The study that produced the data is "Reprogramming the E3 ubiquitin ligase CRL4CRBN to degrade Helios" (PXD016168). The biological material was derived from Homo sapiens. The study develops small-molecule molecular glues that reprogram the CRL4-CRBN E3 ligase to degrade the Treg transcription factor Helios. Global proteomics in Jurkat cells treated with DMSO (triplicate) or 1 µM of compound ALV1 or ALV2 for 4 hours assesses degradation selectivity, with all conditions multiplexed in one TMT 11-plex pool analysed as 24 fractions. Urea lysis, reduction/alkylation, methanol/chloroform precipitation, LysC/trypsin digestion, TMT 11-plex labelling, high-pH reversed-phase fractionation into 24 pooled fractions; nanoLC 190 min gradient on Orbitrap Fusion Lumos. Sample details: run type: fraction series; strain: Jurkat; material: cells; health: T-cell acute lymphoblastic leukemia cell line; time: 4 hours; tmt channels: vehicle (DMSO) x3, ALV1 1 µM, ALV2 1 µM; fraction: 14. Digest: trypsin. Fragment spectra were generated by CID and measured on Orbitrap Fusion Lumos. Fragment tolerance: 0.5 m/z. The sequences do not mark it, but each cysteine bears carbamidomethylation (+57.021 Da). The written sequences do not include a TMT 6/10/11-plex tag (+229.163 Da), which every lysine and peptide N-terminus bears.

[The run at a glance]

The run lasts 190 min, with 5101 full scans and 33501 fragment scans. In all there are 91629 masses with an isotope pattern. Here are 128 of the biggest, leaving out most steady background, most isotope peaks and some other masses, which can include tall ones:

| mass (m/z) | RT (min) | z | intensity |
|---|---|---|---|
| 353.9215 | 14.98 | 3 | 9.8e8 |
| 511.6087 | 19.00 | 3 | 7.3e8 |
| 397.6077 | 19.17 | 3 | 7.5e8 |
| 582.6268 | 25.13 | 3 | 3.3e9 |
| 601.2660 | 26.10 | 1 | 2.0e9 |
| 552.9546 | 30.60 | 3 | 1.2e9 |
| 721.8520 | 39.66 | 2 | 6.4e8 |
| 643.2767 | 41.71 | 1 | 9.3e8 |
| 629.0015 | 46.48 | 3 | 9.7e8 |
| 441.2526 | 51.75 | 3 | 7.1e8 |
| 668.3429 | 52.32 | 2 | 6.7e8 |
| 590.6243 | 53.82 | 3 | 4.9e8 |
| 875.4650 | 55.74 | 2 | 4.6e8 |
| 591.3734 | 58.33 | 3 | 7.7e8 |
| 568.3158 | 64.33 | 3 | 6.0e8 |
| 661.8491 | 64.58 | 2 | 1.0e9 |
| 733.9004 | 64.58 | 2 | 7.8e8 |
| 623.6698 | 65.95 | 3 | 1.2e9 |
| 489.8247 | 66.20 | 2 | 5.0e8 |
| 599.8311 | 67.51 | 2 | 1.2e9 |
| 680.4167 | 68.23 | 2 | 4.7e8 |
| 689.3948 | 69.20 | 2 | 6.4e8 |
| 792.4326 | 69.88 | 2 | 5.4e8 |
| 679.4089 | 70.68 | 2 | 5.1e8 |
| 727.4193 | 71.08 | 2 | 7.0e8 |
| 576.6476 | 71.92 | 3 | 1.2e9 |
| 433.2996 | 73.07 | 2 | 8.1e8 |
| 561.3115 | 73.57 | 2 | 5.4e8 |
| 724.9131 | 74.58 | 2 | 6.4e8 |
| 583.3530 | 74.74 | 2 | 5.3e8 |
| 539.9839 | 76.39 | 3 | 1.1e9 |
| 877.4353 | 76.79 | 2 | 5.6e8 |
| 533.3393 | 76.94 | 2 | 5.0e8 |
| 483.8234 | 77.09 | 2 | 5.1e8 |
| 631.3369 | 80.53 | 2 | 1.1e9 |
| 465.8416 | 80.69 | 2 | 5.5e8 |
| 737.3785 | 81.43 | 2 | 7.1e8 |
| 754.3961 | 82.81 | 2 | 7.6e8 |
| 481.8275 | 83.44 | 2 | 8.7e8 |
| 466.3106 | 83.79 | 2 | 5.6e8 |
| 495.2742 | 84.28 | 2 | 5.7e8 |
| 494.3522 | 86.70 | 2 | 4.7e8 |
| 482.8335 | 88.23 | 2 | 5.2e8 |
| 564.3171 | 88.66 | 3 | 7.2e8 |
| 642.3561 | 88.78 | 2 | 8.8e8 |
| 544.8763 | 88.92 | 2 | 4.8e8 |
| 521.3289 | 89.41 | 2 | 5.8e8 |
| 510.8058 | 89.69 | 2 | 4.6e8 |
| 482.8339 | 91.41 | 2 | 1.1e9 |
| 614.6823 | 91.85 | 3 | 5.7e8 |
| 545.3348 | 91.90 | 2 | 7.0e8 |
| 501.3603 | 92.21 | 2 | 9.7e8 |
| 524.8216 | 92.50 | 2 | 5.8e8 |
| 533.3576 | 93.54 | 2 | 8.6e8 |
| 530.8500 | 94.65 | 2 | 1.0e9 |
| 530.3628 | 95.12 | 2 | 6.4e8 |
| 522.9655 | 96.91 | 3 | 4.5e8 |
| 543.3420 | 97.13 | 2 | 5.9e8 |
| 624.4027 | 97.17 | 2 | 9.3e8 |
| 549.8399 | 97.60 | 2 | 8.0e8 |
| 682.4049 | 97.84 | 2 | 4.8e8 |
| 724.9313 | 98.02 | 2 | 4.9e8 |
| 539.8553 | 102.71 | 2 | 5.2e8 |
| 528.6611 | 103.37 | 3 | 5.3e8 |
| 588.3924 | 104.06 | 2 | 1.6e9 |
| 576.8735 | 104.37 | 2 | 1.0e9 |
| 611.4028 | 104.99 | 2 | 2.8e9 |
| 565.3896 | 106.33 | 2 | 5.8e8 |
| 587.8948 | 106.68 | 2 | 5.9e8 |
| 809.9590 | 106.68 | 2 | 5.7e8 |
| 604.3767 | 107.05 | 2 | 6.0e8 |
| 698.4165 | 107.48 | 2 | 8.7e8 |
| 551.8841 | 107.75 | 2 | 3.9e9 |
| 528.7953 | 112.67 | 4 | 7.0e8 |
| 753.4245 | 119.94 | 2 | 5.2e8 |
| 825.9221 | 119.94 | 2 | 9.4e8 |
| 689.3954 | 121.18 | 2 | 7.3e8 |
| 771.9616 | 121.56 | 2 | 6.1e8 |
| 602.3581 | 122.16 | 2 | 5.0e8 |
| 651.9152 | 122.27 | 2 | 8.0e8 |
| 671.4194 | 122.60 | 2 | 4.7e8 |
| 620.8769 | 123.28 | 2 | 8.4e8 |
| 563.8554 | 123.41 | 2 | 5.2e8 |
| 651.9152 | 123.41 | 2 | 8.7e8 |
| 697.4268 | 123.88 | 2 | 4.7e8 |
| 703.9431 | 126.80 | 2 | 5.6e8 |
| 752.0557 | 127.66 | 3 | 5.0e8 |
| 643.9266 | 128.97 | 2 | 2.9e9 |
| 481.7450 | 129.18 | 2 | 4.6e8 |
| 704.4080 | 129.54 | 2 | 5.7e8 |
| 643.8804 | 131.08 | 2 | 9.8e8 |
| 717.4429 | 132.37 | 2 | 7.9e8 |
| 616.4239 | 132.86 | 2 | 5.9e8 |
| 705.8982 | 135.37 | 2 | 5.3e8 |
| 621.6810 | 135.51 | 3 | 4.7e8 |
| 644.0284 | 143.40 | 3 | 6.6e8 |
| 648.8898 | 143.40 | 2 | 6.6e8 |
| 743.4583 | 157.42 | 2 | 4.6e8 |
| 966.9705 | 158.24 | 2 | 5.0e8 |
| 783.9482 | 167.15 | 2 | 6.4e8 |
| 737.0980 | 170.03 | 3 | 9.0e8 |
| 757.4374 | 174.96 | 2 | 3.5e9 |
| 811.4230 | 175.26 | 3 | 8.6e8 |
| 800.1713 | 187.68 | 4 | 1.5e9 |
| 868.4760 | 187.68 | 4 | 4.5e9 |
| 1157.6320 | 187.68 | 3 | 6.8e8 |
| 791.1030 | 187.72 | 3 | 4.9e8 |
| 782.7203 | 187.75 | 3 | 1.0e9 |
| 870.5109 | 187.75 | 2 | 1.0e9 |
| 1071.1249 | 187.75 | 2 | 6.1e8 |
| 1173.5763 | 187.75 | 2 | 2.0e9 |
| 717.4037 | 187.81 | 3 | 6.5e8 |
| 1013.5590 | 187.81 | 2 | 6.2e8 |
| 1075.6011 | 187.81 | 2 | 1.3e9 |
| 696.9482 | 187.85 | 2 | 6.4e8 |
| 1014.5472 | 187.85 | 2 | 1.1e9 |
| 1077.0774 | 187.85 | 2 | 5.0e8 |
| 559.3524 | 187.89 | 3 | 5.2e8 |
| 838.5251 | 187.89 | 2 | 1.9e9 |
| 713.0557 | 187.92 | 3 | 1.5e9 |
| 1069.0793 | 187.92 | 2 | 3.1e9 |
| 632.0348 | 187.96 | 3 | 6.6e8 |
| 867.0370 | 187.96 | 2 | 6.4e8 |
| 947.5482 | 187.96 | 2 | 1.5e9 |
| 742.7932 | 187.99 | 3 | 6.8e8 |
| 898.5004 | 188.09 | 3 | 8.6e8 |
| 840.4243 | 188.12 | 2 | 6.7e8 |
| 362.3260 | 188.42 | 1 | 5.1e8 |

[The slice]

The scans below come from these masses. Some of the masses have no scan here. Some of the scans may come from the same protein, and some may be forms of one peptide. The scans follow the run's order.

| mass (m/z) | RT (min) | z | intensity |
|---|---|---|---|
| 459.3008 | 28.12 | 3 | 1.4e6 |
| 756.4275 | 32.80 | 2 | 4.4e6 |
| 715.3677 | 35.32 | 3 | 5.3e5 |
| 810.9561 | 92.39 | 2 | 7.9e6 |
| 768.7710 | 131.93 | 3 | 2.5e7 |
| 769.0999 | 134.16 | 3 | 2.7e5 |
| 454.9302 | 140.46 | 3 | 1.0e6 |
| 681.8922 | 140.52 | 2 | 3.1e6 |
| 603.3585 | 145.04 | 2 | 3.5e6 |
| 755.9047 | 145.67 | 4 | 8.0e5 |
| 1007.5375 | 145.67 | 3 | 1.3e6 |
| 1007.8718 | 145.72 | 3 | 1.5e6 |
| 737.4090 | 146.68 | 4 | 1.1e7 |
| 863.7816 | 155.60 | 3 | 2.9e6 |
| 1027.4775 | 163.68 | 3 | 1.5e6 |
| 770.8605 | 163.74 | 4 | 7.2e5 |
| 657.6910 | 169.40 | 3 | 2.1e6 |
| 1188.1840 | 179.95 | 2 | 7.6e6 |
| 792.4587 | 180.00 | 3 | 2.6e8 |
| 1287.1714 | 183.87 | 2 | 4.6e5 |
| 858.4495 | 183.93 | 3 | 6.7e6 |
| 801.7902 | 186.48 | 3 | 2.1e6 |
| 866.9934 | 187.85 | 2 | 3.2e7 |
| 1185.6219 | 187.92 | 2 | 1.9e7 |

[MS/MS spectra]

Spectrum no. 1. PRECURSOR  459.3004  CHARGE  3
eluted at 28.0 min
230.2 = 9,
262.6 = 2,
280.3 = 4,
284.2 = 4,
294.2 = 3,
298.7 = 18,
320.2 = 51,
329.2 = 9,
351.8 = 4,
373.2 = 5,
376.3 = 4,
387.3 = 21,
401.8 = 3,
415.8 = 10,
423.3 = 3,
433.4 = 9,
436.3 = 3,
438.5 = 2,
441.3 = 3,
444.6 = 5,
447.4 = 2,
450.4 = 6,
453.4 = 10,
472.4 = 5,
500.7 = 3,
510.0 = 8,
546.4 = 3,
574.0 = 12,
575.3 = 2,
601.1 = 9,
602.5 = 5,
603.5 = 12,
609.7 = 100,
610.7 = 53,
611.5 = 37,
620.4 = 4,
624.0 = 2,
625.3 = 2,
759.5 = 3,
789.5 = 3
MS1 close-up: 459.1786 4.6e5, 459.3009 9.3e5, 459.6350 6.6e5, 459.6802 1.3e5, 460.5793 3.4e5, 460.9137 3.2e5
Ions assigned:
| m/z | ion |
|---|---|
| 376.3 | y1 |
| 387.3 | b3²⁺ |
| 415.8 | b4²⁺ |
| 433.4 | y2 |
| 453.4 | parent-H2O³⁺ |
| 472.4 | b5²⁺ |
| 546.4 | y3 |
| 603.5 | y4 |
| 789.5 | y6 |
Best candidate: KGEGLGK
Confidence in the match: 90%
Close rivals: none

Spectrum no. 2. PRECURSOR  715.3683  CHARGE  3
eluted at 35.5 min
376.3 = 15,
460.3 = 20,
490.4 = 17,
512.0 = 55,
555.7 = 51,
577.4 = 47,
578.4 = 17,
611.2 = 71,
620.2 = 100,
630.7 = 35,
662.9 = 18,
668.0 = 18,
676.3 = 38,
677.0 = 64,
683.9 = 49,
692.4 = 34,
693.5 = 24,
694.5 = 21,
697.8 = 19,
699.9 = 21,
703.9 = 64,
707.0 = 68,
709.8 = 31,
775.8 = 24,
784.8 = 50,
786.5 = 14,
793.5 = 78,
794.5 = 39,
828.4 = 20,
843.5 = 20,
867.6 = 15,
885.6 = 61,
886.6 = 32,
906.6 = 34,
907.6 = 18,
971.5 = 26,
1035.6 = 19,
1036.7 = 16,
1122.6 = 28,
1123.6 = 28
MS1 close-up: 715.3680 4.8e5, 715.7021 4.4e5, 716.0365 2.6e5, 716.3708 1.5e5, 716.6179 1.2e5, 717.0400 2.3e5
Ions assigned:
| m/z | ion |
|---|---|
| 376.3 | y1 |
| 460.3 | b2 |
| 490.4 | y2 |
| 512.0 | b8²⁺ |
| 555.7 | b9²⁺ |
| 577.4 | y3 |
| 578.4 | y3 M+1 |
| 620.2 | b10²⁺ |
| 630.7 | y9²⁺ |
| 676.3 | b11²⁺ |
| 692.4 | y4 |
| 784.8 | b13²⁺ |
| 786.5 | b6 |
| 793.5 | y5 |
| 794.5 | y5 M+1 |
| 828.4 | b14²⁺ |
| 867.6 | b7-H2O |
| 906.6 | y6 |
| 907.6 | y6 M+1 |
| 1035.6 | y7 |
| 1122.6 | y8 |
Best candidate: DDAPASVHSEITDSNK
Confidence in the match: 99%
Close rivals: none

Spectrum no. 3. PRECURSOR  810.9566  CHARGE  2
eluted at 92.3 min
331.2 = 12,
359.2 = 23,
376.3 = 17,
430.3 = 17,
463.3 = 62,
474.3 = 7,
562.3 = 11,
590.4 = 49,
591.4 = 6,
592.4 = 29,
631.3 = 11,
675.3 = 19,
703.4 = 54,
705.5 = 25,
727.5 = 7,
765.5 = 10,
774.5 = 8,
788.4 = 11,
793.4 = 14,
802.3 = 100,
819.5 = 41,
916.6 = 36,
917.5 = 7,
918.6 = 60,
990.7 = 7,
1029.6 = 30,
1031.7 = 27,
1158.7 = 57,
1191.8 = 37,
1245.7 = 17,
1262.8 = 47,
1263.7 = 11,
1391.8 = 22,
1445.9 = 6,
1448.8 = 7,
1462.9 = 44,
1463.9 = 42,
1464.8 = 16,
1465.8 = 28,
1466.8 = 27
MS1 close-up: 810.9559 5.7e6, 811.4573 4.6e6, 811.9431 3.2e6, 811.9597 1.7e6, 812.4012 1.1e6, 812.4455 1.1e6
Ions assigned:
| m/z | ion |
|---|---|
| 331.2 | a1 |
| 359.2 | b1 |
| 376.3 | y1 |
| 430.3 | b2 |
| 463.3 | y2 |
| 562.3 | a3 |
| 590.4 | b3 |
| 591.4 | b3 M+1 |
| 592.4 | y3 |
| 675.3 | a4 |
| 703.4 | b4 |
| 705.5 | y4 |
| 774.5 | a5 |
| 802.3 | parent-H2O²⁺ |
| 819.5 | y5 |
| 916.6 | b6 |
| 917.5 | b6 M+1 |
| 918.6 | y6 |
| 1029.6 | b7 |
| 1031.7 | y7 |
| 1158.7 | b8 |
| 1191.8 | y8 |
| 1245.7 | b9 |
| 1262.8 | y9 |
| 1263.7 | y9 M+1 |
Best candidate: EACIVNLESK
Confidence in the match: 99%
Close rivals: none

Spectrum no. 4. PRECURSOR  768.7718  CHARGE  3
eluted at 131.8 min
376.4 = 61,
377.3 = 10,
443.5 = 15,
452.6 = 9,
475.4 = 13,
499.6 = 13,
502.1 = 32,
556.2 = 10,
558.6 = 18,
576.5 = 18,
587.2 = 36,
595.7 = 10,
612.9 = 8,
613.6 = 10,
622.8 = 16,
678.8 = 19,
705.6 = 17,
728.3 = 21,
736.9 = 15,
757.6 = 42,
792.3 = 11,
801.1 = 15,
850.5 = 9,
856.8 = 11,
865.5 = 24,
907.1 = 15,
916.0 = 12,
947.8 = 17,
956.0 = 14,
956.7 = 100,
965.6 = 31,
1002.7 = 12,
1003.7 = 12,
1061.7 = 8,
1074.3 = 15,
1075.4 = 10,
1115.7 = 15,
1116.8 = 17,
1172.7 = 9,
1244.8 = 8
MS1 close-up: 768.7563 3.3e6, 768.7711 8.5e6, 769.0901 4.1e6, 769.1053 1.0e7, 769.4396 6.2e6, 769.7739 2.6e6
Ions assigned:
| m/z | ion |
|---|---|
| 376.4 | y1 |
| 377.3 | y1 M+1 |
| 475.4 | y2 |
| 502.1 | b7²⁺ |
| 558.6 | b8²⁺ |
| 576.5 | y3 |
| 587.2 | b9²⁺ |
| 595.7 | y9²⁺ |
| 613.6 | b10-H2O²⁺ |
| 622.8 | b10²⁺ |
| 705.6 | y4 |
| 736.9 | b12²⁺ |
| 947.8 | y6 |
| 1002.7 | b7 |
| 1061.7 | y7 |
| 1115.7 | b8 |
| 1172.7 | b9 or y9-NH3 |
Best candidate: APIQTYVLGANNQETVK
Confidence in the match: 99%
Close rivals: none

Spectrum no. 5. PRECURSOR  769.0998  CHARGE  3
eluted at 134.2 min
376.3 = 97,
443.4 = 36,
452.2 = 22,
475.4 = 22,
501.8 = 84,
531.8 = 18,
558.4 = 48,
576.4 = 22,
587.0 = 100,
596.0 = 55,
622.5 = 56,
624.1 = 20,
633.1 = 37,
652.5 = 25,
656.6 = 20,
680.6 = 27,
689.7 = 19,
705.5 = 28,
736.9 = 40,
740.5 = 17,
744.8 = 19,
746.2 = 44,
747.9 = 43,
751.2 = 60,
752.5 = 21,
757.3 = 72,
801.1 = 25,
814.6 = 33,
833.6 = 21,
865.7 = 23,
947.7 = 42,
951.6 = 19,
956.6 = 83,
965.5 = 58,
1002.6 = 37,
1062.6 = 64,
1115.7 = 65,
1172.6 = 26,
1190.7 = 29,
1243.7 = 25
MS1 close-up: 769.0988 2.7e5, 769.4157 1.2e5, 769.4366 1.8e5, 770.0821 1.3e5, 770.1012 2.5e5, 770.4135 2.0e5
Compared with scan 4, the neutral mass is about 0.98 Da heavier. Shared peaks include that scan's b10²⁺, b12²⁺, y1, y2, y3, y4, y6 and y9²⁺.
Ions assigned:
| m/z | ion |
|---|---|
| 376.3 | y1 |
| 475.4 | y2 |
| 531.8 | y7²⁺ |
| 558.4 | b8²⁺ |
| 576.4 | y3 |
| 587.0 | b9²⁺ |
| 596.0 | y9²⁺ |
| 622.5 | b10²⁺ |
| 652.5 | y10²⁺ |
| 705.5 | y4 |
| 736.9 | b12²⁺ |
| 740.5 | b5 |
| 801.1 | b13²⁺ |
| 833.6 | y5 |
| 865.7 | b14²⁺ |
| 947.7 | y6 |
| 956.6 | b16-H2O²⁺ |
| 965.5 | b16²⁺ |
| 1002.6 | b7 |
| 1062.6 | y7 |
| 1115.7 | b8 |
| 1172.6 | y9-H2O or b9 |
| 1190.7 | y9 |
| 1243.7 | b10 |
Best candidate: APIQTYVLGAN[+0.9840]NQETVK
Confidence in the match: 75%
Close rivals: APIQTYVLGANN[+0.9840]QETVK (prob. 25%)

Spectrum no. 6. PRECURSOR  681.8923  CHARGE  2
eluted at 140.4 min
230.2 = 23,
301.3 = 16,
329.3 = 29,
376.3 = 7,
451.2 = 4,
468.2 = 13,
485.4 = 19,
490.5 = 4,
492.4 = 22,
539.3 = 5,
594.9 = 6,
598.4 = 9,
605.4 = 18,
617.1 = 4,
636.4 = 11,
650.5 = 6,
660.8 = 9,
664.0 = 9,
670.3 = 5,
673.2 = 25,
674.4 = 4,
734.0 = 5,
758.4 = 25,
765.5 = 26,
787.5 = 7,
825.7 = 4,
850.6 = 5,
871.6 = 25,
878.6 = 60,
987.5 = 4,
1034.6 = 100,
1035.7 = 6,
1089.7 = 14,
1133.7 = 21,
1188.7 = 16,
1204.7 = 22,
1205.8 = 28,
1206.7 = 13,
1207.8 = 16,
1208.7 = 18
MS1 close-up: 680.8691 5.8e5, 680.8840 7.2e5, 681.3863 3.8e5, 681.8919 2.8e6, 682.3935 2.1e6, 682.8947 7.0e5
Ions assigned:
| m/z | ion |
|---|---|
| 301.3 | a1 |
| 329.3 | b1 |
| 468.2 | y4-NH3 |
| 485.4 | y4 |
| 492.4 | b2 |
| 598.4 | y5 |
| 605.4 | b3 |
| 673.2 | parent-H2O²⁺ |
| 758.4 | y6 |
| 765.5 | b4 |
| 850.6 | a5 |
| 871.6 | y7 |
| 878.6 | b5 |
| 1034.6 | y8 |
| 1035.7 | y8 M+1 |
| 1089.7 | b7 |
| 1188.7 | b8 |
Best candidate: VYLCLPNVR
Confidence in the match: 99%
Close rivals: none

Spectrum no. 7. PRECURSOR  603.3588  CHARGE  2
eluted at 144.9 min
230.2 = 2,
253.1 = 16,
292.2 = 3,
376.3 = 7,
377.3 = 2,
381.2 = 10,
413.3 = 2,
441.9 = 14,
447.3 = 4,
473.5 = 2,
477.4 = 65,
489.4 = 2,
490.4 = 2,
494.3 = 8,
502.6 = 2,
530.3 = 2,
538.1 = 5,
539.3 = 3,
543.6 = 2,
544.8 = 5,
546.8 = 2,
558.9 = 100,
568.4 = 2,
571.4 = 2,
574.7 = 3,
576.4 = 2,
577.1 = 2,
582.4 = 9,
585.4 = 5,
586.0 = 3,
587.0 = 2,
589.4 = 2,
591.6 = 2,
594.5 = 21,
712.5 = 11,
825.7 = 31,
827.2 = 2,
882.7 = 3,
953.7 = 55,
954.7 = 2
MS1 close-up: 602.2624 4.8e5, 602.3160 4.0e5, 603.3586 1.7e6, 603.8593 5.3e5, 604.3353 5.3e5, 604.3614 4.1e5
Ions assigned:
| m/z | ion |
|---|---|
| 253.1 | y2 |
| 381.2 | y4 |
| 494.3 | y5 |
| 571.4 | a3 |
| 582.4 | b3-NH3 |
| 589.4 | y6-H2O |
| 594.5 | parent-H2O²⁺ |
| 712.5 | b4 |
| 825.7 | b5 |
| 882.7 | b6 |
| 953.7 | b7 |
| 954.7 | b7 M+1 |
Best candidate: QQLLIGAYA
Confidence in the match: 99%
Close rivals: none

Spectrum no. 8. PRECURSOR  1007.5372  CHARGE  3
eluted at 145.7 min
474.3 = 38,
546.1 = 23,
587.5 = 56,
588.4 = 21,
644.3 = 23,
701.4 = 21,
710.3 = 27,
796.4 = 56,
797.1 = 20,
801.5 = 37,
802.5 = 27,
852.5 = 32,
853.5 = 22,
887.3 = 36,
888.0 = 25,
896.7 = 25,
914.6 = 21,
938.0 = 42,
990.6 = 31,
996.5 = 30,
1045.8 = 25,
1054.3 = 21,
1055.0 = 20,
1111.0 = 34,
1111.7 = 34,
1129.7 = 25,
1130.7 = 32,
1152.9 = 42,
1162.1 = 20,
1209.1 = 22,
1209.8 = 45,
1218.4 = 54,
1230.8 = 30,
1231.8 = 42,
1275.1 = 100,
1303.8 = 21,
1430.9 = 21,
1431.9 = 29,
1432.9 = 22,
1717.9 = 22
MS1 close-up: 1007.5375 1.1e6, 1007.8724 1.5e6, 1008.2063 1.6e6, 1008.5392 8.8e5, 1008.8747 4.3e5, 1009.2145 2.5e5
Ions assigned:
| m/z | ion |
|---|---|
| 474.3 | y5 |
| 546.1 | b9²⁺ |
| 587.5 | y6 |
| 588.4 | y6 M+1 |
| 710.3 | b12²⁺ |
| 796.4 | b14²⁺ |
| 801.5 | y8 |
| 852.5 | b7 |
| 914.6 | y9 |
| 1054.3 | b19²⁺ |
| 1111.0 | b20²⁺ |
| 1111.7 | y11-H2O |
| 1129.7 | y11 |
| 1230.8 | y12 |
| 1430.9 | y14 |
Best candidate: GPGPSVQHTTLNGDSLTSQLTLLGGNAR
Confidence in the match: 90%
Close rivals: none

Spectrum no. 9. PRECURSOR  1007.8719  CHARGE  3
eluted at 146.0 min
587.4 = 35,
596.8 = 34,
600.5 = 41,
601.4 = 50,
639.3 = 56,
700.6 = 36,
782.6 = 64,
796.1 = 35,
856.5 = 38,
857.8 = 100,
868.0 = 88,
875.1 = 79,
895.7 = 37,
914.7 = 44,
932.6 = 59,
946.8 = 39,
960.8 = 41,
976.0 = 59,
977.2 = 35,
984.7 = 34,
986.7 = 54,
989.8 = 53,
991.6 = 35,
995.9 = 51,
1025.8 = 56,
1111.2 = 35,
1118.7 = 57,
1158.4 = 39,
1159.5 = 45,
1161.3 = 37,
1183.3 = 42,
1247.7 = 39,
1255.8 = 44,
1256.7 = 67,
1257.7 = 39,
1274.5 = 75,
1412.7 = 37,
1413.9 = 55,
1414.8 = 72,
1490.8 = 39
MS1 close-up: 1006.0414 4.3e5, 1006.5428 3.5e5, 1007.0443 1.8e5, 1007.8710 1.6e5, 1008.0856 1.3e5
Ions assigned:
| m/z | ion |
|---|---|
| 587.4 | y6 |
| 700.6 | y7 |
| 796.1 | b14²⁺ |
| 914.7 | y9 |
| 946.8 | b17²⁺ |
| 1161.3 | b21²⁺ |
| 1274.5 | b23²⁺ |
Best candidate: GPGPSVQHTTLNGDSLTSQLTLLGGNAR as its M+1 isotope
Confidence in the match: 80%
Close rivals: none

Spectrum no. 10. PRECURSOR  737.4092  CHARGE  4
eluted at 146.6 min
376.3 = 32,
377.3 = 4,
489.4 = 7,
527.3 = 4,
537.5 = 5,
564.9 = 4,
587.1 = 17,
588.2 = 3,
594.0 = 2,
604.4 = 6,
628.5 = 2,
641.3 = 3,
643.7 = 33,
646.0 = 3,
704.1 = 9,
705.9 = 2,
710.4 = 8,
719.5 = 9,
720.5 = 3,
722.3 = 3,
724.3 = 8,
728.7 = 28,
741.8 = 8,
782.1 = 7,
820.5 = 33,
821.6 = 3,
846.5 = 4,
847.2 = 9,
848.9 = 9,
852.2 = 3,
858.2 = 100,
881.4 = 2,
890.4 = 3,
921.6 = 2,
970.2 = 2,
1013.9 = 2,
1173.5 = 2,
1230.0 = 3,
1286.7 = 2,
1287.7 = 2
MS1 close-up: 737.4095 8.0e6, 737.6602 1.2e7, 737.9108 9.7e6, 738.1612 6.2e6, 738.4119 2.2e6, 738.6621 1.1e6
Ions assigned:
| m/z | ion |
|---|---|
| 376.3 | y1 |
| 377.3 | y1 M+1 |
| 489.4 | y2 |
| 537.5 | b7²⁺ |
| 587.1 | b8²⁺ |
| 604.4 | y3 |
| 643.7 | b9²⁺ |
| 704.1 | b17-H2O³⁺ or b17-NH3³⁺ |
| 719.5 | y4 |
| 720.5 | y4 M+1 |
| 724.3 | y11-H2O²⁺ |
| 741.8 | b11²⁺ |
| 820.5 | y5 |
| 821.6 | y5 M+1 |
| 846.5 | b13²⁺ |
| 858.2 | b21³⁺ |
| 921.6 | y6 |
| 970.2 | b15²⁺ |
Best candidate: SHHLQLQVIPVPISCSTTDDIK
Confidence in the match: 99%
Close rivals: none

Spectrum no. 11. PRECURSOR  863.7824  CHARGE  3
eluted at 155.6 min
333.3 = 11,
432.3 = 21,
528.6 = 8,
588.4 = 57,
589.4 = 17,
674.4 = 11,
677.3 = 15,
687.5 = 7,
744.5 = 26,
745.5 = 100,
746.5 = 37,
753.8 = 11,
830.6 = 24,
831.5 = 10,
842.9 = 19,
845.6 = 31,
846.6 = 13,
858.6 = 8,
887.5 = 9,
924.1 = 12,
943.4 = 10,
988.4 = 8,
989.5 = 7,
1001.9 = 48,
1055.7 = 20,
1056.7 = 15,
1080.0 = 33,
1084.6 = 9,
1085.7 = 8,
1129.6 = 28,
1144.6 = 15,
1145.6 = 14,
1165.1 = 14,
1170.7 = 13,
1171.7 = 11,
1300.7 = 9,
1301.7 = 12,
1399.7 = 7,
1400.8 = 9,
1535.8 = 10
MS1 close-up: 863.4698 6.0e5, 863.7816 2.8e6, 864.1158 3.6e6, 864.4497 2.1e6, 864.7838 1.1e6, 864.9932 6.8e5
Ions assigned:
| m/z | ion |
|---|---|
| 333.3 | y3 |
| 432.3 | y4 |
| 528.6 | y11²⁺ |
| 588.4 | y6 |
| 589.4 | y6 M+1 |
| 674.4 | b4 |
| 687.5 | y7 |
| 744.5 | y8 |
| 745.5 | b5 |
| 746.5 | b5 M+1 |
| 753.8 | y15²⁺ |
| 830.6 | a6 |
| 845.6 | y9 |
| 846.6 | y9 M+1 |
| 858.6 | b6 |
| 1001.9 | b17²⁺ |
| 1055.7 | y11 |
| 1056.7 | y11 M+1 |
| 1084.6 | b8 |
| 1085.7 | b8 M+1 |
| 1165.1 | b21²⁺ |
| 1170.7 | y12 |
| 1171.7 | y12 M+1 |
Best candidate: DLSEALPETSM[+15.9949]DPITGVGVVASR
Confidence in the match: 99%
Close rivals: none

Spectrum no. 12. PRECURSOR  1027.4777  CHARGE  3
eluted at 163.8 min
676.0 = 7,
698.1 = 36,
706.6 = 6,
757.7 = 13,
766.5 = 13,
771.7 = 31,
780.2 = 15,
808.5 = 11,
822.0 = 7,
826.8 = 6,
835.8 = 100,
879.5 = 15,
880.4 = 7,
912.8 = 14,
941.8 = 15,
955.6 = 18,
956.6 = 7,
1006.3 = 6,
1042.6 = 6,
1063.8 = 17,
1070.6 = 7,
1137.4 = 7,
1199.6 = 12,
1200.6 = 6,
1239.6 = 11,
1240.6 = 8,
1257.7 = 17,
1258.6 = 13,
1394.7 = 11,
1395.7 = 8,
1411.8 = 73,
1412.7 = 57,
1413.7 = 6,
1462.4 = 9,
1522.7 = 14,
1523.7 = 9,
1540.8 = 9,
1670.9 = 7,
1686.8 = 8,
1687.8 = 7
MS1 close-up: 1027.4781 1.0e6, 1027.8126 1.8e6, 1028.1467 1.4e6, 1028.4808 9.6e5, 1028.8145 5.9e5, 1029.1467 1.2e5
Ions assigned:
| m/z | ion |
|---|---|
| 698.1 | b9²⁺ |
| 706.6 | y10²⁺ |
| 766.5 | b4 |
| 771.7 | b10²⁺ |
| 808.5 | y5 |
| 835.8 | b11²⁺ |
| 879.5 | b5 |
| 880.4 | b5 M+1 |
| 912.8 | y13²⁺ |
| 941.8 | b13²⁺ |
| 955.6 | y6 |
| 956.6 | y6 M+1 |
| 1006.3 | b14²⁺ |
| 1042.6 | b6 |
| 1063.8 | b15²⁺ |
| 1070.6 | y7 |
| 1137.4 | b16²⁺ |
| 1199.6 | y8 |
| 1200.6 | y8 M+1 |
| 1239.6 | b8-H2O |
| 1257.7 | b8 |
| 1258.6 | b8 M+1 |
| 1394.7 | b9 |
| 1395.7 | b9 M+1 |
| 1411.8 | y10 |
| 1412.7 | y10 M+1 |
| 1522.7 | y11-NH3 |
| 1523.7 | y11-NH3 M+1 |
| 1686.8 | y12 |
| 1687.8 | y12 M+1 |
Best candidate: EMFEIYSQHFQPDEDFSNCAK
Confidence in the match: 99%
Close rivals: none

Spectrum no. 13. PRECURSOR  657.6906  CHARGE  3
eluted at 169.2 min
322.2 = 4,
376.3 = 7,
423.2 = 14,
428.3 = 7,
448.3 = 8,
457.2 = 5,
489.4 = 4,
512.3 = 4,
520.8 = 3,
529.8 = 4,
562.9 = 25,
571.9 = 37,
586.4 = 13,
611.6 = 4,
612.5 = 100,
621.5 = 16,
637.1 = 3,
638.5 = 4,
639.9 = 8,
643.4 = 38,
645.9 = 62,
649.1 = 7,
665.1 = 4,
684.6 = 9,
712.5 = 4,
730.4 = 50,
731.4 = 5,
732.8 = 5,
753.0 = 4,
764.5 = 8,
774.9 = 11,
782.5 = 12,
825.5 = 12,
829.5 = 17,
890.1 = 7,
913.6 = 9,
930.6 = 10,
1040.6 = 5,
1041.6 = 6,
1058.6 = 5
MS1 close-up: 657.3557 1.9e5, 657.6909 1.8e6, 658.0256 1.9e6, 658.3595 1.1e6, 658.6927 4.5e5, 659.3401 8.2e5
Ions assigned:
| m/z | ion |
|---|---|
| 322.2 | y2 |
| 423.2 | y3 |
| 428.3 | b2 |
| 529.8 | y9²⁺ |
| 562.9 | b9-H2O²⁺ |
| 571.9 | b9²⁺ |
| 586.4 | y4 |
| 612.5 | b10-H2O²⁺ |
| 621.5 | b10²⁺ |
| 638.5 | b4 |
| 643.4 | y5 |
| 665.1 | b11²⁺ |
| 684.6 | b12-H2O²⁺ |
| 712.5 | y6-H2O |
| 730.4 | y6 |
| 731.4 | y6 M+1 |
| 764.5 | b6-H2O |
| 774.9 | b13²⁺ |
| 782.5 | b6 |
| 825.5 | b14²⁺ |
| 829.5 | y7 |
| 890.1 | b15-H2O²⁺ |
| 913.6 | b7 |
| 930.6 | y8 |
| 1041.6 | b8 |
| 1058.6 | y9 |
Best candidate: VVPLGSMQTVSGYTFR
Confidence in the match: 99%
Close rivals: none

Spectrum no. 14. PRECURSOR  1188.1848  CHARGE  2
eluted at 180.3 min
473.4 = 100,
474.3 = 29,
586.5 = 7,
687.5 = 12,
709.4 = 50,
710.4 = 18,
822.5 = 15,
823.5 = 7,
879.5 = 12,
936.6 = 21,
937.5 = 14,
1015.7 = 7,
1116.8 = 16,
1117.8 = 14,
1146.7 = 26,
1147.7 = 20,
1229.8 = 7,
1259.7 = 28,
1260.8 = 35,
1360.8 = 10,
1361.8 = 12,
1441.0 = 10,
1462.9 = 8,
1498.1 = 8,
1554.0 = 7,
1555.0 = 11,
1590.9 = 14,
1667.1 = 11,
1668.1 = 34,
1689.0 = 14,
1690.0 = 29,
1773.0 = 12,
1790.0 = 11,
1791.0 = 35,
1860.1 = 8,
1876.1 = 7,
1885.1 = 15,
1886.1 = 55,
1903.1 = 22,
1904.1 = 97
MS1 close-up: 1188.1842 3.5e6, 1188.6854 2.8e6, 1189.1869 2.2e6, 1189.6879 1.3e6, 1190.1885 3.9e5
Ions assigned:
| m/z | ion |
|---|---|
| 473.4 | y2 |
| 474.3 | y2 M+1 |
| 586.5 | y3 |
| 687.5 | y4 |
| 709.4 | b5 |
| 710.4 | b5 M+1 |
| 822.5 | b6 |
| 823.5 | b6 M+1 |
| 879.5 | b7 |
| 936.6 | b8 |
| 937.5 | b8 M+1 |
| 1015.7 | y7 |
| 1116.8 | y8 |
| 1146.7 | b10 |
| 1147.7 | b10 M+1 |
| 1229.8 | y9 |
| 1259.7 | b11 |
| 1360.8 | b12 |
| 1554.0 | y13 |
| 1667.1 | y14 |
| 1689.0 | b15 |
| 1773.0 | b16-NH3 |
| 1790.0 | b16 |
| 1885.1 | b17-H2O |
| 1886.1 | b17-NH3 |
| 1903.1 | b17 |
Best candidate: GSYGDLGGPIITTQVTIPK
Confidence in the match: 99%
Close rivals: none

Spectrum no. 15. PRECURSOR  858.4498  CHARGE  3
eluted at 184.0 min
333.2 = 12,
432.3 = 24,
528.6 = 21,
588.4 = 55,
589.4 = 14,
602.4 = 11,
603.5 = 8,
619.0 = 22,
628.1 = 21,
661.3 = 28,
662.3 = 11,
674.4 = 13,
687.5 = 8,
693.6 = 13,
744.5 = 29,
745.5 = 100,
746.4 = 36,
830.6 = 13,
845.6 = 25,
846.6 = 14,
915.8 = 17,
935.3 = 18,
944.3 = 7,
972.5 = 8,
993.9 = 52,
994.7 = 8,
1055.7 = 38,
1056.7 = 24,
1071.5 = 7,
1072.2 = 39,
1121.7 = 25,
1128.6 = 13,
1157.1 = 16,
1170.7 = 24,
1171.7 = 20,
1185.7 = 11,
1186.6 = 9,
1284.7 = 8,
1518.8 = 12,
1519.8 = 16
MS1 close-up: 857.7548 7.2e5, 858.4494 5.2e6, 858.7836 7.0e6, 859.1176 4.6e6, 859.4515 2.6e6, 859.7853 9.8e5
Compared with scan 11, this peptide measures about 16.00 Da lighter. Recurring here: that scan's y4, y6, y7, y8, y9, y11, y11²⁺ and y12. Shifted by that mass, divided by the ion's charge: scan 11's b17²⁺ to 993.9.
Ions assigned:
| m/z | ion |
|---|---|
| 333.2 | y3 |
| 432.3 | y4 |
| 528.6 | y11²⁺ |
| 588.4 | y6 |
| 589.4 | y6 M+1 |
| 674.4 | b4 |
| 687.5 | y7 |
| 693.6 | b11-H2O²⁺ |
| 744.5 | y8 |
| 745.5 | b5 or y15²⁺ |
| 830.6 | a6 |
| 845.6 | y9 |
| 846.6 | y9 M+1 |
| 915.8 | b15²⁺ |
| 935.3 | b16-H2O²⁺ |
| 944.3 | b16²⁺ |
| 993.9 | b17²⁺ |
| 1055.7 | y11 |
| 1071.5 | b19²⁺ |
| 1170.7 | y12 |
| 1171.7 | y12 M+1 |
| 1185.7 | b9 |
| 1186.6 | b9 M+1 |
| 1284.7 | y13-NH3 |
| 1518.8 | b12 |
Best candidate: DLSEALPETSMDPITGVGVVASR
Confidence in the match: 99%
Close rivals: none

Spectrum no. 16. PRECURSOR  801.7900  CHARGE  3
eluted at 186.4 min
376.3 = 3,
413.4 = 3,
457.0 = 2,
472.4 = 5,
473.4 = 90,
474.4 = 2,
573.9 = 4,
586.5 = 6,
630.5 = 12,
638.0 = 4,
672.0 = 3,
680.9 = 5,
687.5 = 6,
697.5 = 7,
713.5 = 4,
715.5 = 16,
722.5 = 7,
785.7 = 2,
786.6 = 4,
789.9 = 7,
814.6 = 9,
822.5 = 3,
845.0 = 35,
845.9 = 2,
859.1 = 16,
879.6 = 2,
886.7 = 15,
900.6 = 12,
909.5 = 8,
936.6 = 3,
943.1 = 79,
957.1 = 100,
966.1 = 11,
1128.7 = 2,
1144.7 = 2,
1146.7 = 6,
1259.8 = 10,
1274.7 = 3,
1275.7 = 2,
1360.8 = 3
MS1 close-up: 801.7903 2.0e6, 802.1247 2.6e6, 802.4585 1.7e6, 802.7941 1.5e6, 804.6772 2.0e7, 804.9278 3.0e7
Compared with scan 14, this peptide measures about 27.99 Da heavier. Recurring here: that scan's b6, b7, b8, b10, b11, b12, y2 and y3. Moved by the same mass: scan 14's y4 to 715.5, y8 to 1144.7.
Ions assigned:
| m/z | ion |
|---|---|
| 376.3 | y1 |
| 473.4 | y2 |
| 474.4 | y2 M+1 |
| 573.9 | b10²⁺ |
| 586.5 | y3 |
| 630.5 | b11²⁺ |
| 672.0 | b12-H2O²⁺ |
| 680.9 | b12²⁺ |
| 697.5 | y4-H2O |
| 715.5 | y4 |
| 722.5 | b13-H2O²⁺ |
| 786.6 | b14-H2O²⁺ |
| 814.6 | y5 |
| 822.5 | b6 |
| 845.0 | b15²⁺ |
| 879.6 | b7 |
| 900.6 | b16-H2O²⁺ |
| 909.5 | b16²⁺ |
| 936.6 | b8 |
| 957.1 | b17-H2O²⁺ |
| 966.1 | b17²⁺ |
| 1128.7 | b10-H2O |
| 1144.7 | y8 |
| 1146.7 | b10 |
| 1259.8 | b11 |
| 1360.8 | b12 |
Best candidate: GSYGDLGGPIITTQVT[+27.9949]IPK
Confidence in the match: 85%
Close rivals: GSYGDLGGPIITT[+27.9949]QVTIPK (prob. 5%)

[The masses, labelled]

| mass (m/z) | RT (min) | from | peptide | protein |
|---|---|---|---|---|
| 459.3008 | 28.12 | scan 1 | KGEGLGK | AGGF1 |
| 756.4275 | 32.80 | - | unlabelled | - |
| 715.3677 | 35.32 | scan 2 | DDAPASVHSEITDSNK | AGGF1 |
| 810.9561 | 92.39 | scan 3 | EACIVNLESK | CARD11 |
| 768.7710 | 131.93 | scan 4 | APIQTYVLGANNQETVK | CWF19L1 |
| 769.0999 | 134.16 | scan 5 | APIQTYVLGAN[+0.9840]NQETVK (site uncertain) | CWF19L1 |
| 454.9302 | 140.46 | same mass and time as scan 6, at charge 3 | VYLCLPNVR | CWF19L2 |
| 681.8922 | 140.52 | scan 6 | VYLCLPNVR | CWF19L2 |
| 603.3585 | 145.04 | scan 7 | QQLLIGAYA | CCT7 |
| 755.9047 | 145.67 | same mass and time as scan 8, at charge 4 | GPGPSVQHTTLNGDSLTSQLTLLGGNAR | CARD11 |
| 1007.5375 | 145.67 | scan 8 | GPGPSVQHTTLNGDSLTSQLTLLGGNAR | CARD11 |
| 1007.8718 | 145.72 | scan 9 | GPGPSVQHTTLNGDSLTSQLTLLGGNAR as its M+1 isotope (uncertain) | CARD11, if the peptide is right |
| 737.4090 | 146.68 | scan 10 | SHHLQLQVIPVPISCSTTDDIK | CWF19L1 |
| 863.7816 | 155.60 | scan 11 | DLSEALPETSM[+15.9949]DPITGVGVVASR | MVB12B |
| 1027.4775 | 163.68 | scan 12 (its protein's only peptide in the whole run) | EMFEIYSQHFQPDEDFSNCAK | RBL2 (rests on one peptide) |
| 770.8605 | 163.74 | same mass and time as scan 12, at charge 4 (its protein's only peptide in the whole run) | EMFEIYSQHFQPDEDFSNCAK | RBL2 (rests on one peptide) |
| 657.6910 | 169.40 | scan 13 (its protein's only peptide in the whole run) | VVPLGSMQTVSGYTFR | SEPSECS (rests on one peptide) |
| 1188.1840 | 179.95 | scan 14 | GSYGDLGGPIITTQVTIPK | HNRNPK |
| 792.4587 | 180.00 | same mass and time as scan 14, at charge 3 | GSYGDLGGPIITTQVTIPK | HNRNPK |
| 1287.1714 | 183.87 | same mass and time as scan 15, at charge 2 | DLSEALPETSMDPITGVGVVASR | MVB12B |
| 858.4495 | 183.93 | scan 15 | DLSEALPETSMDPITGVGVVASR | MVB12B |
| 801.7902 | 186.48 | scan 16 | GSYGDLGGPIITTQVT[+27.9949]IPK (site uncertain) | HNRNPK |
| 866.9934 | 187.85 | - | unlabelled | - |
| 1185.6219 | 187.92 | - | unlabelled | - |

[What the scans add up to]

- Scans 1 and 2: 2 peptides of Angiogenic factor with G patch and FHA domains 1 (AGGF1, Q8N302). These scans cover residues 607-622 and 634-640 of its 714 residues.
- Scans 3 and 8: 2 peptides of Caspase recruitment domain-containing protein 11 (CARD11, Q9BXL7). These scans cover residues 425-434 and 661-688 of its 1154 residues. Scan 9 may belong here too.
- Scans 4, 5 and 10: 2 peptides of CWF19-like protein 1 (CWF19L1, Q69YN2). These scans cover residues 63-79 and 412-433 of its 538 residues.